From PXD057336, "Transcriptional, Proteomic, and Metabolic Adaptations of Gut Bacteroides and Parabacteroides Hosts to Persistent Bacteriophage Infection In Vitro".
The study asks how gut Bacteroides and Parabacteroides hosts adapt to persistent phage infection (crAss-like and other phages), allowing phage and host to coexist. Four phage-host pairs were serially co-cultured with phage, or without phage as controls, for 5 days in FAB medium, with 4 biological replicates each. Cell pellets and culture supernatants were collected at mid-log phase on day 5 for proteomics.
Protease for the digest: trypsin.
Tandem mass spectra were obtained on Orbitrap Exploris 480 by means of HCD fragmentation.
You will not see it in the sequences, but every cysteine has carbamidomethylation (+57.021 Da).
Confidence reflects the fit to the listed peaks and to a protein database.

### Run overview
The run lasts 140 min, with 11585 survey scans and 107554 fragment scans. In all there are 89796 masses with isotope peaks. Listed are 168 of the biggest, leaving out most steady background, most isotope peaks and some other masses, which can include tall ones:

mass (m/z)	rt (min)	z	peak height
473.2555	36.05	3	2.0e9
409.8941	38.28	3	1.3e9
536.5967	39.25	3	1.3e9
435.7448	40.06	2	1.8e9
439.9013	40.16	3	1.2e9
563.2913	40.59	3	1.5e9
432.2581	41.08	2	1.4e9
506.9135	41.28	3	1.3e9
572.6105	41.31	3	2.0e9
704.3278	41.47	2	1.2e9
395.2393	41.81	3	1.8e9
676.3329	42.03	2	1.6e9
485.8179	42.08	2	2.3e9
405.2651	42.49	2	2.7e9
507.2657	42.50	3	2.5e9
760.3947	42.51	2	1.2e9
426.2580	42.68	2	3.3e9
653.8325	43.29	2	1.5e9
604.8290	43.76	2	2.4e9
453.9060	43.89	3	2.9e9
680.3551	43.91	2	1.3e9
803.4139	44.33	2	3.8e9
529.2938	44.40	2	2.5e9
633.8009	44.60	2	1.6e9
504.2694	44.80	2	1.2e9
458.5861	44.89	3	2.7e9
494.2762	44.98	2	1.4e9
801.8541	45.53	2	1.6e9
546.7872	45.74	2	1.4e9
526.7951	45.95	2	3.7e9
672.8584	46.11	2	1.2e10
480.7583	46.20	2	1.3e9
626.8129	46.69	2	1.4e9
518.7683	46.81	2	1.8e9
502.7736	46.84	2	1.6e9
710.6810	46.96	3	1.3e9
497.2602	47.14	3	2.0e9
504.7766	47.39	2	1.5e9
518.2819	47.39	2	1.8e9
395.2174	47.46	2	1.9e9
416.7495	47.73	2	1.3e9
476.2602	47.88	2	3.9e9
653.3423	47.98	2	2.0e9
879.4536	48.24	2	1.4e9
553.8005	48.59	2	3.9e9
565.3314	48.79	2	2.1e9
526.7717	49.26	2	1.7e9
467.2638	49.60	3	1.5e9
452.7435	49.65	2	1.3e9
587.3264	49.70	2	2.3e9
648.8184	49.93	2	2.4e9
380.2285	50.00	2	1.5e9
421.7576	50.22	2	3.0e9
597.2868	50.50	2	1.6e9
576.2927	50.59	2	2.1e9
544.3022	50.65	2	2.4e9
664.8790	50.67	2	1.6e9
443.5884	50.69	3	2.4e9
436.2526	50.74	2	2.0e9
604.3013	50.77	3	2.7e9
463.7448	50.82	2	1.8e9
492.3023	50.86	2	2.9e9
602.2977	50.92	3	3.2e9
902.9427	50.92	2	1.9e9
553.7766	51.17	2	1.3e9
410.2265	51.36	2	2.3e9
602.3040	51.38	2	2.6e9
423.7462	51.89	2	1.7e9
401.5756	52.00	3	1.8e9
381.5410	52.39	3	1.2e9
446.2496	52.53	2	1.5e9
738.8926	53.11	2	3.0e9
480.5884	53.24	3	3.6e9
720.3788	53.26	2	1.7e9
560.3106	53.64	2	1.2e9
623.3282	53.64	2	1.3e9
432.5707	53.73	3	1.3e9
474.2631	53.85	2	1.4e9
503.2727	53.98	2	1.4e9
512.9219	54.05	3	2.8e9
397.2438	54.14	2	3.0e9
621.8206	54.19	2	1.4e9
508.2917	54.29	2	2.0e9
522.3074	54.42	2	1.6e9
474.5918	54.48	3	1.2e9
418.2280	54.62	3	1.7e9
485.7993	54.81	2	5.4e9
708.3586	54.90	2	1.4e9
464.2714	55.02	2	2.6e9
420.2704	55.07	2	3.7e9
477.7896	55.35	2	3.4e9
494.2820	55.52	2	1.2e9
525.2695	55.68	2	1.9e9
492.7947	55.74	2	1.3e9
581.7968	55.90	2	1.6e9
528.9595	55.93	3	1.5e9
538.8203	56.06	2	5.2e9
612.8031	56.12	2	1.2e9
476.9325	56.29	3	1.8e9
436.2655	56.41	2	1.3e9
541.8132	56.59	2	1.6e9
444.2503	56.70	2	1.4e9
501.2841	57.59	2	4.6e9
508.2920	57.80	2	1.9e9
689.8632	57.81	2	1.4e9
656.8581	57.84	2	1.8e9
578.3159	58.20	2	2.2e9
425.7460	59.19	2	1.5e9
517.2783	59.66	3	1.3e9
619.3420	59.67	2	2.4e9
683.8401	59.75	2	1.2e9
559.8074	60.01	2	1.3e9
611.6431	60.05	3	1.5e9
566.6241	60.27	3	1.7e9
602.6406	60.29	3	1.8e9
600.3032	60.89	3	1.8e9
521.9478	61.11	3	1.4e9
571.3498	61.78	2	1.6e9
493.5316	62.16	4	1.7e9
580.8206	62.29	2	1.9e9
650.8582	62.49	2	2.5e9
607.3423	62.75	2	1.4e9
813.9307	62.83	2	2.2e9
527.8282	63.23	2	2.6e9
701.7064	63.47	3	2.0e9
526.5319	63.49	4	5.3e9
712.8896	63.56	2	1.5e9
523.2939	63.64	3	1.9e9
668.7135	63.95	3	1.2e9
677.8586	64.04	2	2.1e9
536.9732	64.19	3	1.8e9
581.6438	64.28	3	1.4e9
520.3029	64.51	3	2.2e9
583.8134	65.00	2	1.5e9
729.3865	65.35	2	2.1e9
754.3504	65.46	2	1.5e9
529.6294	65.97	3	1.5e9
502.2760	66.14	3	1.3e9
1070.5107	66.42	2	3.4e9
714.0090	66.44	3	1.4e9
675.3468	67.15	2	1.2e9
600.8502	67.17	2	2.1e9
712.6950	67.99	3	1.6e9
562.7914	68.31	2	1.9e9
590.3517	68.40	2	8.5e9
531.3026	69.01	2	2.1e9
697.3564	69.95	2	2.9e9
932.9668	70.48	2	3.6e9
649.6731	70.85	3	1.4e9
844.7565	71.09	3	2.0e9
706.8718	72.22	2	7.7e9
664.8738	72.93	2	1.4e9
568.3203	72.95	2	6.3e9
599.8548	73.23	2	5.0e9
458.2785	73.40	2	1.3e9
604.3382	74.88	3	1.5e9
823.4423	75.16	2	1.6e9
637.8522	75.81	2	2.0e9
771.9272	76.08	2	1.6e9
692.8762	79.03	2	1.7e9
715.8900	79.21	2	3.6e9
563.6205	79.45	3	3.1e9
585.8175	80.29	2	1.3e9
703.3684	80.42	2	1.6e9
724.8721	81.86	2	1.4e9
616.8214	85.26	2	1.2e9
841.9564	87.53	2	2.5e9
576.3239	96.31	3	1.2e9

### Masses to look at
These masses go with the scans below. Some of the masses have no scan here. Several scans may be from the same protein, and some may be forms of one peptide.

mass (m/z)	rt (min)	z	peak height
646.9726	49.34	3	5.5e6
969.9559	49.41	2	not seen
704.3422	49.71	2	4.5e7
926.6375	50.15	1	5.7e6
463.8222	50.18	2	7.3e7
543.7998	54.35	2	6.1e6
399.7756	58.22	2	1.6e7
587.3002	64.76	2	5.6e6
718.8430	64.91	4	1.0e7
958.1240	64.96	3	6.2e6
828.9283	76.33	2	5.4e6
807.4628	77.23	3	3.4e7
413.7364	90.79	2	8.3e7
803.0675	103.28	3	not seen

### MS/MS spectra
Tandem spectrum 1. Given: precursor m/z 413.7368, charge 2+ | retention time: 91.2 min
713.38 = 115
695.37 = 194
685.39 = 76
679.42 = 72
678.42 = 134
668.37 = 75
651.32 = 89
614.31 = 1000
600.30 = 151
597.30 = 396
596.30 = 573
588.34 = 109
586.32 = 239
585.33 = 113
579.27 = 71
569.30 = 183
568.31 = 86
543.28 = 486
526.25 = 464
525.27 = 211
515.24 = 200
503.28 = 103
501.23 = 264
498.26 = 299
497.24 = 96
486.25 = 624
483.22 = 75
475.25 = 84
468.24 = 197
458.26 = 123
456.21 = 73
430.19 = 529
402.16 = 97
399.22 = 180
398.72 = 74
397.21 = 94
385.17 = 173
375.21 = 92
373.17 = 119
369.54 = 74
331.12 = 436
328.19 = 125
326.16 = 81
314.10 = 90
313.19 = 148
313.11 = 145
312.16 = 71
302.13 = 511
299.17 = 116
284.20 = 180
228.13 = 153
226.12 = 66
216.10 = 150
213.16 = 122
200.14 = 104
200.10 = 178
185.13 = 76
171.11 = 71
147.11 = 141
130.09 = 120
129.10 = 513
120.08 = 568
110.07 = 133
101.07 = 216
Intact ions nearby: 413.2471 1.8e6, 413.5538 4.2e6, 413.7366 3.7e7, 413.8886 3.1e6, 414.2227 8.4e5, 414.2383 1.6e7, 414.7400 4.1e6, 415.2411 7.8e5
Leading candidate: LVAQMHK
Certainty: high, 90%
Also possible: nothing close
Protein: Fructose-1,6-bisphosphatase class 3 (fbp, A0A3L7ZSU3, Parabacteroides distasonis)
Assigned peaks:
mz,ion
101.07,immonium Q
110.07,immonium H
129.10,y1-H2O
130.09,y1-NH3
147.11,y1
213.16,b2
284.20,b3
299.17,internal-VAQ
526.25,y4-NH3
543.28,y4
614.31,y5
713.38,y6

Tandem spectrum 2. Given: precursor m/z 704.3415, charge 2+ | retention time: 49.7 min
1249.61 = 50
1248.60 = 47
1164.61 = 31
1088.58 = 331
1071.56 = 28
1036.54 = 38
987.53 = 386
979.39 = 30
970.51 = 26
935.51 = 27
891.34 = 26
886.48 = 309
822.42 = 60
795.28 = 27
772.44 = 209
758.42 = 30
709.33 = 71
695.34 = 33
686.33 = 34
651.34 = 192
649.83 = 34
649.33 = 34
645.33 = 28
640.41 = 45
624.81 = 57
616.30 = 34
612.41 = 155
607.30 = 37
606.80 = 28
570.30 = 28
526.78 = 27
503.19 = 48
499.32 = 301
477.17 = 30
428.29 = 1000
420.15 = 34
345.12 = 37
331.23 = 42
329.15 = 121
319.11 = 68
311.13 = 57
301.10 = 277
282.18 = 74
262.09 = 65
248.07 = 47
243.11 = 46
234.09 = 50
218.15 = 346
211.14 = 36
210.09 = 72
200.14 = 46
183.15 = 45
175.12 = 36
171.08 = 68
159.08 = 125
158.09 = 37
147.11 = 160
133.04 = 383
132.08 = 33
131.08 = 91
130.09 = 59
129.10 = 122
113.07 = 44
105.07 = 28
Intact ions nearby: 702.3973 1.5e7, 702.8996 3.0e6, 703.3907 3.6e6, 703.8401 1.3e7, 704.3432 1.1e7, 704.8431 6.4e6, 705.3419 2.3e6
Leading candidate: no reliable match

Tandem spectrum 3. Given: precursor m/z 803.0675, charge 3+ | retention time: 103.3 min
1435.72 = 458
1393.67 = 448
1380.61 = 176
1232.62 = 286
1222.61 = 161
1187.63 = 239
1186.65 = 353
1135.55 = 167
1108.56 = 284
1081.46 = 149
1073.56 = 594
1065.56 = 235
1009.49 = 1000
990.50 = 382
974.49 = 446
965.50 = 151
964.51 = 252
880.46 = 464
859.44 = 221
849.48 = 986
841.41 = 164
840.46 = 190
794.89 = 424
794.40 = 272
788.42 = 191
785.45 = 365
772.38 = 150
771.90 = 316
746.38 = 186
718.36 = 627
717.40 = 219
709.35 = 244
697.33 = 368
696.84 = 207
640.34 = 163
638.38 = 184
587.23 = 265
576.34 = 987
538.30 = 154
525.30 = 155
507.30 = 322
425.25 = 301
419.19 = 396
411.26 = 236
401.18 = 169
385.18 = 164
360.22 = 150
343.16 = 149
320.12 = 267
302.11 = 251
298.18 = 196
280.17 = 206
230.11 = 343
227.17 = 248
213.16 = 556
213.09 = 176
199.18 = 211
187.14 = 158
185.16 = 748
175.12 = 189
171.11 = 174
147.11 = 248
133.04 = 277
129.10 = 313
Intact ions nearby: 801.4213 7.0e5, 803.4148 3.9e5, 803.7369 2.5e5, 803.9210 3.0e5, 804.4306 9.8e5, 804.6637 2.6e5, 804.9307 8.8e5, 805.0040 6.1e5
Leading candidate: MANDILNSIPDGTTDPTLLSYR
Certainty: high, 90%
Also possible: nothing close
Protein: RagB/SusD family nutrient uptake outer membrane protein (DWX27_11320, A0AAQ0LNP2, Bacteroides intestinalis)
Assigned peaks:
mz,ion
175.12,y1
425.25,y7(2+)
538.30,y4
709.35,y13-H2O(2+)
718.36,y13(2+)
849.48,y7
964.51,y8
1065.56,y9
1435.72,y13
Likely co-fragmented peptide: IVGNNVEYQQTAAAK [z=2] - y1 147.11, b2 213.16, y4 360.22, y8 880.46, y9 1009.49, y10 1108.56, y11 1222.61, y13 1393.67

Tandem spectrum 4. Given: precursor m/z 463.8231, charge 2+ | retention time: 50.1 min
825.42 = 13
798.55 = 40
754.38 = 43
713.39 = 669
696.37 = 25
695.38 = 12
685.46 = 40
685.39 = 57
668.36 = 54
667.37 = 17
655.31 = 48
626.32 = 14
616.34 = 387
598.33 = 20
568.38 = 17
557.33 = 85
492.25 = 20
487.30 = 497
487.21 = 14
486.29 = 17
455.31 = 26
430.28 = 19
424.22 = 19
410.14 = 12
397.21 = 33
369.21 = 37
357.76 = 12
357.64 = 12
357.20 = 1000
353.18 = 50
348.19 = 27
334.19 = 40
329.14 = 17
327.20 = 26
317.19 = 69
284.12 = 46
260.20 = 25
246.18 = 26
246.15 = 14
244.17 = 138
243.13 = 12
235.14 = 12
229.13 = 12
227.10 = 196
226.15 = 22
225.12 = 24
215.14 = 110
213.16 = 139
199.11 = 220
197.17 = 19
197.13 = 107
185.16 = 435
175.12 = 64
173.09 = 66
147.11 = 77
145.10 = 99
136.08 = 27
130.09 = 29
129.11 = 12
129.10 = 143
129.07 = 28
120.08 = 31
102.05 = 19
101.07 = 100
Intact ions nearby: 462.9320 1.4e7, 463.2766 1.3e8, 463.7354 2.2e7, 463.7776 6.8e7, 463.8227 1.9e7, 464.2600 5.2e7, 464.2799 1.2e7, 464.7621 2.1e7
Leading candidate: KIVNIVIK
Certainty: high, 90%
Also possible: nothing close
Protein: Leucine--tRNA ligase (leuS, A0A415NG35, Bacteroides intestinalis)
Assigned peaks:
mz,ion
129.10,y1-H2O
130.09,y1-NH3
147.11,y1
260.20,y2
455.31,precursor-NH3(2+)
568.38,b5
685.46,y6
798.55,y7
Likely co-fragmented peptide: LVPEGIAAR [z=2] - y1 175.12, b2 213.16, y2 246.15, y3 317.19, y4 430.28, y5 487.30, y6 616.34, y7 713.39

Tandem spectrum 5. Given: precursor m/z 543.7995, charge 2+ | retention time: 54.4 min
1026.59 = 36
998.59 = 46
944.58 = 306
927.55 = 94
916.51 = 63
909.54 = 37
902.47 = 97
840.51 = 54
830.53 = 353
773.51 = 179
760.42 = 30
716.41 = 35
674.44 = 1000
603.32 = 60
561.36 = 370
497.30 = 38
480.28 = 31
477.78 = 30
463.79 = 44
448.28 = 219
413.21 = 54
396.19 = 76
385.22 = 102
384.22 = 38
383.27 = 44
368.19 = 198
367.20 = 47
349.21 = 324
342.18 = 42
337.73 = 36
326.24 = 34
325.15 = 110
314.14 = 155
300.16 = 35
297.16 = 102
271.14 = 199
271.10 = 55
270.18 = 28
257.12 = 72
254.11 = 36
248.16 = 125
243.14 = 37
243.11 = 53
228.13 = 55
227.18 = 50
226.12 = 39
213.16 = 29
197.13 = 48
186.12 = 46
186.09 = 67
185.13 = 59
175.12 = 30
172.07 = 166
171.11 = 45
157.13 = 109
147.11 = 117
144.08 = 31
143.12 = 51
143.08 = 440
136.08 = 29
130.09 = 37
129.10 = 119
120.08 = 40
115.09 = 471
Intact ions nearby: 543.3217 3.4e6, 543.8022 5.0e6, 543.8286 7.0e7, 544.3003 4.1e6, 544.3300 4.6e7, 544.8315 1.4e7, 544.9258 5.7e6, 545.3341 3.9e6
Leading candidate: AIDAININSR
Certainty: high, 90%
Also possible: nothing close
Protein: Aldo/keto reductase (DWZ95_09295, A0A415NA23, Bacteroides intestinalis)
Assigned peaks:
mz,ion
157.13,a2
175.12,y1
185.13,b2
300.16,b3
385.22,y7-H2O(2+)
603.32,y5
716.41,y6
902.47,y8

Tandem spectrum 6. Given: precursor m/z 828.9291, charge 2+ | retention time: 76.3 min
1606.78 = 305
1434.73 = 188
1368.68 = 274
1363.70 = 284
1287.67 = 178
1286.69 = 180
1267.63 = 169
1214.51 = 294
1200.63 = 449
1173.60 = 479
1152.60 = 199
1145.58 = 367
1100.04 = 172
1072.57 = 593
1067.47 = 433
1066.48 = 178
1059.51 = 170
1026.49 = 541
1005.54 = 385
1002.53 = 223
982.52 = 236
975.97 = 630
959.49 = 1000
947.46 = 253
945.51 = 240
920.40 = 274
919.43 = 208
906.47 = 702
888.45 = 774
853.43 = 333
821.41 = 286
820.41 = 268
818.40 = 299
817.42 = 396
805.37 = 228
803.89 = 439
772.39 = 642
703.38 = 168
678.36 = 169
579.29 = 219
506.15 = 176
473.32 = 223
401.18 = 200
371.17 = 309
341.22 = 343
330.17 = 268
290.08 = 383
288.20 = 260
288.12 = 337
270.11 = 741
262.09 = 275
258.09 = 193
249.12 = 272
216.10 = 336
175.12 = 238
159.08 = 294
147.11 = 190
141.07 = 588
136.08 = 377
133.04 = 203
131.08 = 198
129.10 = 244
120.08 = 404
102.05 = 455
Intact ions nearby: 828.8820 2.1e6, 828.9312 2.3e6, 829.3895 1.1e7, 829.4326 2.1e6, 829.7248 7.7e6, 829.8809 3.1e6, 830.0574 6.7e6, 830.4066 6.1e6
Leading candidate: IPCIGNGPGIVGYSPR
Certainty: very high, 99%
Also possible: nothing close
Protein: Aldo/keto reductase (DWZ95_09295, A0A415NA23, Bacteroides intestinalis)
Assigned peaks:
mz,ion
133.04,immonium C(cam)
136.08,immonium Y
175.12,y1
371.17,b3
579.29,y5
678.36,y6
772.39,y15(2+)
820.41,precursor-NH3(2+)
945.51,y9
1002.53,y10
1173.60,y12
1286.69,y13
Likely co-fragmented peptide: GTEFTGGMVGDAYQLAANDDVKAR [z=3] - b2 159.08, b3 288.12, y4 473.32, y7 817.42, y8 888.45, y9 959.49, y10 1072.57, y11 1200.63, y12 1363.70, y13 1434.73, y15 1606.78

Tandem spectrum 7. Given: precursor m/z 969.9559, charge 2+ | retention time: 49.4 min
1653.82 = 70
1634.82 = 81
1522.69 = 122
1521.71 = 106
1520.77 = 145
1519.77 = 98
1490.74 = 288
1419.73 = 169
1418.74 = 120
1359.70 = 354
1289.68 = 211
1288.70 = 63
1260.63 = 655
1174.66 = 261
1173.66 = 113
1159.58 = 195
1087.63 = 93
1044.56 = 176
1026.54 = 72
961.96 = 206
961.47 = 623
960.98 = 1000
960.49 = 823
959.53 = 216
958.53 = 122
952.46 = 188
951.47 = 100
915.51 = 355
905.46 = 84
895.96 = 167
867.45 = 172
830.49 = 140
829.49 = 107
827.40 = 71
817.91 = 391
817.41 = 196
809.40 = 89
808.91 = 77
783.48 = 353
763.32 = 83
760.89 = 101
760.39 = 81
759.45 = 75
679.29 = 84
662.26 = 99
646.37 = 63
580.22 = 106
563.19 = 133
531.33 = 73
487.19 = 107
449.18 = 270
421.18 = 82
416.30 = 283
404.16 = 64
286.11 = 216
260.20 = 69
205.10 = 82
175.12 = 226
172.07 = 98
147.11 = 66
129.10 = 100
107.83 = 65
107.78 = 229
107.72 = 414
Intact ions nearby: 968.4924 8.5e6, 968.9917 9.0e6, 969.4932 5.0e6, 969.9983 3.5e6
Leading candidate: NGNYMVTDEPATKEELK
Certainty: very high, 99%
Also possible: nothing close
Protein: Leucine--tRNA ligase (leuS, A0A415NG35, Bacteroides intestinalis)
Assigned peaks:
mz,ion
129.10,y1-H2O
147.11,y1
172.07,b2
260.20,y2
286.11,b3
421.18,a4
449.18,b4
563.19,b5-NH3
580.22,b5
646.37,y5
662.26,b6-NH3
679.29,b6
827.40,y14(2+)
915.51,y8
1026.54,y9-H2O
1044.56,y9
1159.58,y10
1260.63,y11
1359.70,y12
1490.74,y13
Likely co-fragmented peptide: FGVNTEDSKEANIDKLR [z=2] - y1 175.12, b2 205.10, y3 416.30, y4 531.33, b7 763.32, y7 829.49, y8 958.53, y10 1173.66

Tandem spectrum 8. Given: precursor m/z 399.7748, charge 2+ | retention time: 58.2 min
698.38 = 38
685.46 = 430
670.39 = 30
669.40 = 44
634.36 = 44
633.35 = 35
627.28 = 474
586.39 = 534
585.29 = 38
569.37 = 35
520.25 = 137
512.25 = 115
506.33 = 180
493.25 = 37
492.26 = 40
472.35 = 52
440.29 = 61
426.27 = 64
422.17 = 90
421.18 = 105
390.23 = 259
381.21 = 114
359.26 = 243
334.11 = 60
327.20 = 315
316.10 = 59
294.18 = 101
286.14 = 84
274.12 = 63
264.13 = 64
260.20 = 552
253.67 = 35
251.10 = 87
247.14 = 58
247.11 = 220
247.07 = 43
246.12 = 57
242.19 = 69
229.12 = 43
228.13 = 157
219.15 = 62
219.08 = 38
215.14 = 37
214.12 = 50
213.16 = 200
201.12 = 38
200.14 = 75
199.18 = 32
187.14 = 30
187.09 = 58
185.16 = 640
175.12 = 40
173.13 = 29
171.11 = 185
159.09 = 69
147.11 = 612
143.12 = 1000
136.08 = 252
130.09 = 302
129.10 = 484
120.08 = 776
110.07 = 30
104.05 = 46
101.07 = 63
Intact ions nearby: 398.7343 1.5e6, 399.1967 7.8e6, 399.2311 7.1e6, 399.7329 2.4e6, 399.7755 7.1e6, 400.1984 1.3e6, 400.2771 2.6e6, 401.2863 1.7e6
Against scan 4, the neutral mass is about 128.10 Da lighter. Recurring here: that scan's y1, y2 and y6. Moved by the same mass: that scan's b5 to 440.29 (b4 here).
Leading candidate: IVNIVIK
Certainty: high, 95%
Also possible: nothing close
Protein: Leucine--tRNA ligase (leuS, A0A415NG35, Bacteroides intestinalis)
Assigned peaks:
mz,ion
129.10,y1-H2O
130.09,y1-NH3
147.11,y1
185.16,a2
213.16,b2
242.19,y2-H2O
260.20,y2
327.20,b3
359.26,y3
426.27,internal-VNIV
440.29,b4
472.35,y4
569.37,y5-NH3
586.39,y5
685.46,y6
Likely co-fragmented peptide: GLDMSFK [z=2] - b2 171.11, b3 286.14, y2 294.18, y3 381.21, y4 512.25, y5 627.28

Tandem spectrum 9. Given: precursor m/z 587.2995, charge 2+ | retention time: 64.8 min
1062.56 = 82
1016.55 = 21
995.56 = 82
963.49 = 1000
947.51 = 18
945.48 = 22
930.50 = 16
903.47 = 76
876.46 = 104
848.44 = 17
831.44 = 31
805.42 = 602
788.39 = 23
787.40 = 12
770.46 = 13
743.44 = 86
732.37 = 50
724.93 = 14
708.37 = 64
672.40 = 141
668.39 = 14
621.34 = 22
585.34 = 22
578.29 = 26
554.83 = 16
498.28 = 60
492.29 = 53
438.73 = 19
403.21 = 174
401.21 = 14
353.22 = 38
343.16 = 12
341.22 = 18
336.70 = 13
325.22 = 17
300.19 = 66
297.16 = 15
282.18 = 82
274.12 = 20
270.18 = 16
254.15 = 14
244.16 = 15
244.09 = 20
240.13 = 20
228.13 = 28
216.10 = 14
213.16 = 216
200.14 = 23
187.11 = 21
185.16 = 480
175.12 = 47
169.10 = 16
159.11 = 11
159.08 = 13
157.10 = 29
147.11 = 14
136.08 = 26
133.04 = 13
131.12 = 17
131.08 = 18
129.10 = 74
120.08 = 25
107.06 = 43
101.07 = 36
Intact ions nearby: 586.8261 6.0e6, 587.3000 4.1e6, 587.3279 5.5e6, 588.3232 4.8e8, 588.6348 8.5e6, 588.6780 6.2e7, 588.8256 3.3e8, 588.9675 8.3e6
Leading candidate: QDVVSMLPER
Certainty: high, 90%
Also possible: nothing close
Protein: RagB/SusD family nutrient uptake outer membrane protein (DWX27_11320, A0AAQ0LNP2, Bacteroides intestinalis)
Assigned peaks:
mz,ion
101.07,a1
175.12,y1
216.10,a2
244.09,b2
343.16,b3
401.21,y3
578.29,precursor-H2O(2+)
732.37,y6
831.44,y7
930.50,y8
Likely co-fragmented peptide: GVLCAPITVSR [z=2] - b2 157.10, b3 270.18, y6 672.40, y7 743.44, y8 903.47, y9 1016.55

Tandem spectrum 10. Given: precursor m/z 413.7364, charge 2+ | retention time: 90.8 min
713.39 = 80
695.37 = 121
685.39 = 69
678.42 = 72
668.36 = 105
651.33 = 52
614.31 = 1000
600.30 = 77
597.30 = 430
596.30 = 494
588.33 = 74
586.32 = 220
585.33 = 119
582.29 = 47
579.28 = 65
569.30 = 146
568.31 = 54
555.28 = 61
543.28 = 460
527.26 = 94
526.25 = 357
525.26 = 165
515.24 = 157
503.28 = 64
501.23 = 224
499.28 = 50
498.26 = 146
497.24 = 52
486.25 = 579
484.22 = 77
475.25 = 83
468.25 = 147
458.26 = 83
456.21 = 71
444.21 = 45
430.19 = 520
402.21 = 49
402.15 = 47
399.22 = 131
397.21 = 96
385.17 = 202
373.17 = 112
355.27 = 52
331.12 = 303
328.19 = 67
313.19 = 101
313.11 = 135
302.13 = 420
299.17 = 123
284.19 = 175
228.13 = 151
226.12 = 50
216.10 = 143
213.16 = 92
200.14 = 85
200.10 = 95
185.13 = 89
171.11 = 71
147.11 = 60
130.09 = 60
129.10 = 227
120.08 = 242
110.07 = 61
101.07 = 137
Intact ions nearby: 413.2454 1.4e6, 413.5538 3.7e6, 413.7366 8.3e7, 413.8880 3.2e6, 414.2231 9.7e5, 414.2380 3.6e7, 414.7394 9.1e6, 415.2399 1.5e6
The same precursor as scan 1 and at about the same time. The peaks in common include that scan's b2, b3, y1, y4, y5 and y6.
Leading candidate: LVAQMHK
Certainty: high, 90%
Also possible: nothing close
Protein: Fructose-1,6-bisphosphatase class 3 (fbp, A0A3L7ZSU3, Parabacteroides distasonis)
Assigned peaks:
mz,ion
101.07,immonium Q
110.07,immonium H
129.10,y1-H2O
130.09,y1-NH3
147.11,y1
213.16,b2
284.19,b3
299.17,internal-VAQ
397.21,y3-H2O
525.26,y4-H2O
526.25,y4-NH3
543.28,y4
614.31,y5
713.39,y6

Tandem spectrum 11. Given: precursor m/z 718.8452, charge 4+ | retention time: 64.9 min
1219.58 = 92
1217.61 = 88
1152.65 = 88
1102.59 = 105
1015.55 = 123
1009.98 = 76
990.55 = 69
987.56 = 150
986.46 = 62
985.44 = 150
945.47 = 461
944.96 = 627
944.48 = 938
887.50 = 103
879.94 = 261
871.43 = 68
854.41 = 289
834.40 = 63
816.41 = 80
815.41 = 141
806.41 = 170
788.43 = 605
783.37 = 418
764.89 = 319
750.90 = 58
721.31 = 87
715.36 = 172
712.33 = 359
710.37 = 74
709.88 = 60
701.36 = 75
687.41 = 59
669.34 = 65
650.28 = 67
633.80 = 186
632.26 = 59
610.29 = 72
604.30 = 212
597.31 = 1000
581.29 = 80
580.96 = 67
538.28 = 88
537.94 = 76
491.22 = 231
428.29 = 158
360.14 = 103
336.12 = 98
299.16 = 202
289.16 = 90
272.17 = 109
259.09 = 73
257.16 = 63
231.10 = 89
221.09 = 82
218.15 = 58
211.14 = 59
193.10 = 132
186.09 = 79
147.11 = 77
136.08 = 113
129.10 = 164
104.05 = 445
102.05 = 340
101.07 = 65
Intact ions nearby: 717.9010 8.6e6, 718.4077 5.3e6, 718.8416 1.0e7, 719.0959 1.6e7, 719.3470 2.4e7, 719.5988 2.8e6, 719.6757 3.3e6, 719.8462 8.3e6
Leading candidate: YKGNEEKPCIPLVTEEMAADPNNPR
Certainty: very high, 99%
Also possible: nothing close
Protein: RagB/SusD family nutrient uptake outer membrane protein (DWX27_11320, A0AAQ0LNP2, Bacteroides intestinalis)
Assigned peaks:
mz,ion
102.05,immonium E
104.05,immonium M
136.08,immonium Y
211.14,internal-IP
231.10,internal-TE
259.09,internal-EE
272.17,y2
299.16,y5(2+)
360.14,internal-TEE
597.31,y5
610.29,b10(2+)
712.33,y6
715.36,b12(2+)
721.31,b6
764.89,b13(2+)
783.37,y7
806.41,b14-H2O(2+)
815.41,b14(2+)
854.41,y8
871.43,b15-NH3(2+)
879.94,b15(2+)
1009.98,b17(2+)
1219.58,b10

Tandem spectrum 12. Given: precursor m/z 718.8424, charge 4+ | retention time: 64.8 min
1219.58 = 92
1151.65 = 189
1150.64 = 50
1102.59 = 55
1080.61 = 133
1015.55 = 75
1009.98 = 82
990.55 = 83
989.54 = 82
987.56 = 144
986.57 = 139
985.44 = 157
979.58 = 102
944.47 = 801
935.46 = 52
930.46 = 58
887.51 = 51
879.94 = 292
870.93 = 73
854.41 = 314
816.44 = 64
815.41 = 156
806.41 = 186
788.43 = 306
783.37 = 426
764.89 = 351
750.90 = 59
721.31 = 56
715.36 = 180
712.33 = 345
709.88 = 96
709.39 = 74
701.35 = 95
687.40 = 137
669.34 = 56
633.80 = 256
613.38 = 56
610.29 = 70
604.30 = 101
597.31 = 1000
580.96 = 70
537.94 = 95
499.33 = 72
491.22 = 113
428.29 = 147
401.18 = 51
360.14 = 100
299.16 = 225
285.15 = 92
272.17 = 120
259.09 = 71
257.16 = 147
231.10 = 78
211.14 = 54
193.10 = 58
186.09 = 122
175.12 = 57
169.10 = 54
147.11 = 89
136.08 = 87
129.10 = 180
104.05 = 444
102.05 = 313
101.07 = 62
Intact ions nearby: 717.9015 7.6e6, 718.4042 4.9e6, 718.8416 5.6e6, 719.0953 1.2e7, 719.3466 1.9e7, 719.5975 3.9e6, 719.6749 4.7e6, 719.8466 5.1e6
Same precursor as scan 11 and at about the same time. Shared peaks include scan 11's b15(2+), b17(2+), y2, y5, y5(2+), y6, y7 and y8.
Leading candidate: YKGNEEKPCIPLVTEEMAADPNNPR
Certainty: very high, 99%
Also possible: nothing close
Protein: RagB/SusD family nutrient uptake outer membrane protein (DWX27_11320, A0AAQ0LNP2, Bacteroides intestinalis)
Assigned peaks:
mz,ion
102.05,immonium E
104.05,immonium M
136.08,immonium Y
175.12,y1
211.14,internal-IP
231.10,internal-TE
259.09,internal-EE
272.17,y2
299.16,y5(2+)
360.14,internal-TEE
597.31,y5
610.29,b10(2+)
712.33,y6
715.36,b12(2+)
721.31,b6
764.89,b13(2+)
783.37,y7
806.41,b14-H2O(2+)
815.41,b14(2+)
854.41,y8
870.93,b15-H2O(2+)
879.94,b15(2+)
935.46,b16-H2O(2+)
1009.98,b17(2+)
1219.58,b10

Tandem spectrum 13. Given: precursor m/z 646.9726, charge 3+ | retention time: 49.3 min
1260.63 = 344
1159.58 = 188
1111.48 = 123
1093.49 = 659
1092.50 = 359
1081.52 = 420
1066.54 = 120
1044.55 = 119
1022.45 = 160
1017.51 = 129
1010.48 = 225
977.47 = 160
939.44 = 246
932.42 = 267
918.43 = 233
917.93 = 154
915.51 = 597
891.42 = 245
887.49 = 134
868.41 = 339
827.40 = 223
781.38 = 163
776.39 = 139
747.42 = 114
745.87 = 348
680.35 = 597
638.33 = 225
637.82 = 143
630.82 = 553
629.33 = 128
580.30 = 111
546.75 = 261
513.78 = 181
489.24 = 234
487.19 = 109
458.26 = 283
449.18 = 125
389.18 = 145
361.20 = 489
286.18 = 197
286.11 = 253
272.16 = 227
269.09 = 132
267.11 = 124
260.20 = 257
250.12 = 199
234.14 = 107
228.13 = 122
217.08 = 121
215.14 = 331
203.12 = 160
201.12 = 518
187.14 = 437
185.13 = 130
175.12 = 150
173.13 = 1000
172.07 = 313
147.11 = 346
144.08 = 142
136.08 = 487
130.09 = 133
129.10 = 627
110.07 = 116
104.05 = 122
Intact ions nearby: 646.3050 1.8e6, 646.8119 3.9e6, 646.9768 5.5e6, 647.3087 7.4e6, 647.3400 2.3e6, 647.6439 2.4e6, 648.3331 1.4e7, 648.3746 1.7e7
The same neutral mass as scan 7, at another charge and at about the same time. Recurring here: scan 7's b4, y1, y2, y8, y9, y10, y11 and y14(2+).
Leading candidate: NGNYMVTDEPATKEELK
Certainty: very high, 99%
Also possible: nothing close
Protein: Leucine--tRNA ligase (leuS, A0A415NG35, Bacteroides intestinalis)
Assigned peaks:
mz,ion
104.05,immonium M
129.10,y1-H2O
130.09,y1-NH3
136.08,immonium Y
144.08,a2
147.11,y1
172.07,b2
260.20,y2
269.09,b3-NH3
286.11,b3
449.18,b4
458.26,y8(2+)
513.78,y9-H2O(2+)
630.82,y11(2+)
680.35,y12(2+)
745.87,y13(2+)
747.42,y6
827.40,y14(2+)
915.51,y8
1044.55,y9
1159.58,y10
1260.63,y11

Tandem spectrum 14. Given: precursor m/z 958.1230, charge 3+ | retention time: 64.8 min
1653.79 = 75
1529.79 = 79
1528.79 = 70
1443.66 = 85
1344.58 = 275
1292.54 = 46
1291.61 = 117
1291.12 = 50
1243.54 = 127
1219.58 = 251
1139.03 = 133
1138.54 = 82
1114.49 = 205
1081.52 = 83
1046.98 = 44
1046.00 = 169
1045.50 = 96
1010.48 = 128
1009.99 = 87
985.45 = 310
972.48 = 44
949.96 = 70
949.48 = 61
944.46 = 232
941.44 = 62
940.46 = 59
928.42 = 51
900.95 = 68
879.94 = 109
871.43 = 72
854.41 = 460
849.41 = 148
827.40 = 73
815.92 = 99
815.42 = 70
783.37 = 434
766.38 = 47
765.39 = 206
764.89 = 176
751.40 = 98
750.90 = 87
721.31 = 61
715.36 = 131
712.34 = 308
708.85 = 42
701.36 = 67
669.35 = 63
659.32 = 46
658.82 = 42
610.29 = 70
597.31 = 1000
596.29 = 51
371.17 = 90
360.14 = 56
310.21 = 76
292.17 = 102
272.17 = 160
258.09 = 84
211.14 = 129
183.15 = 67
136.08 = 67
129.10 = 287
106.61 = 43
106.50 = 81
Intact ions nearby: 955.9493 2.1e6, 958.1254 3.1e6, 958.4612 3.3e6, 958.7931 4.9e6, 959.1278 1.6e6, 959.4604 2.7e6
The same neutral mass as scan 11, in a different charge state and at about the same time. The peaks in common include that scan's b14(2+), b15(2+), b17(2+), y2, y5, y6, y7 and y8.
Leading candidate: YKGNEEKPCIPLVTEEMAADPNNPR
Certainty: very high, 99%
Also possible: nothing close
Protein: RagB/SusD family nutrient uptake outer membrane protein (DWX27_11320, A0AAQ0LNP2, Bacteroides intestinalis)
Assigned peaks:
mz,ion
136.08,immonium Y
183.15,internal-IP-CO
211.14,internal-IP
258.09,internal-PC
272.17,y2
292.17,b2
310.21,internal-PLV
360.14,internal-TEE
371.17,internal-PCI
597.31,y5
610.29,b10(2+)
658.82,b11(2+)
659.32,b11(2+) isotope
669.35,internal-PLVTEE
712.34,y6
715.36,b12(2+)
721.31,b6
764.89,b13(2+)
765.39,b13(2+) isotope
783.37,y7
815.42,b14(2+)
815.92,b14(2+) isotope
827.40,y15(2+)
849.41,b7
854.41,y8
871.43,b15-NH3(2+)
879.94,b15(2+)
944.46,b16(2+)
985.45,y9
1009.99,b17(2+)
1010.48,b17(2+) isotope
1045.50,b18(2+)
1046.00,b18(2+) isotope
1114.49,y10
1138.54,b20(2+)
1139.03,b20(2+) isotope
1219.58,b10
1243.54,y11
1344.58,y12
1443.66,y13
1528.79,b13
1529.79,b13 isotope
1653.79,y15

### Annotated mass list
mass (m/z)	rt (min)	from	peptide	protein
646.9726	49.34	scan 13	NGNYMVTDEPATKEELK	leuS
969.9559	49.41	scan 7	NGNYMVTDEPATKEELK	leuS
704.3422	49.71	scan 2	no label	-
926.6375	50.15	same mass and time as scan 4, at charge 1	KIVNIVIK	leuS
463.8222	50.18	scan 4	KIVNIVIK	leuS
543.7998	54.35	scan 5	AIDAININSR	Aldo/keto reductase (A0A415NA23)
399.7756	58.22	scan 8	IVNIVIK	leuS
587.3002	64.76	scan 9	QDVVSMLPER	RagB/SusD family nutrient uptake outer membrane protein (A0AAQ0LNP2)
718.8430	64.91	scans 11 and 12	YKGNEEKPCIPLVTEEMAADPNNPR	RagB/SusD family nutrient uptake outer membrane protein (A0AAQ0LNP2)
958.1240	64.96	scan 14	YKGNEEKPCIPLVTEEMAADPNNPR	RagB/SusD family nutrient uptake outer membrane protein (A0AAQ0LNP2)
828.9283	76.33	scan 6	IPCIGNGPGIVGYSPR	Aldo/keto reductase (A0A415NA23)
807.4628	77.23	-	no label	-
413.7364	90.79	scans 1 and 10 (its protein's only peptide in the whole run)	LVAQMHK	fbp (rests on one peptide)
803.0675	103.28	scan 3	MANDILNSIPDGTTDPTLLSYR	RagB/SusD family nutrient uptake outer membrane protein (A0AAQ0LNP2)

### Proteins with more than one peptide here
- Scans 3, 9, 11, 12 and 14: 3 peptides of RagB/SusD family nutrient uptake outer membrane protein (DWX27_11320, A0AAQ0LNP2, Bacteroides intestinalis). These scans cover residues 39-48, 132-153 and 175-199 of its 552 residues.
- Scans 4, 7, 8 and 13: 3 peptides of Leucine--tRNA ligase (leuS, A0A415NG35, Bacteroides intestinalis). These scans cover residues 780-796 and 938-945 of its 945 residues.
- Scans 5 and 6: 2 peptides of Aldo/keto reductase (DWZ95_09295, A0A415NA23, Bacteroides intestinalis). These scans cover residues 26-41 and 293-302 of its 315 residues.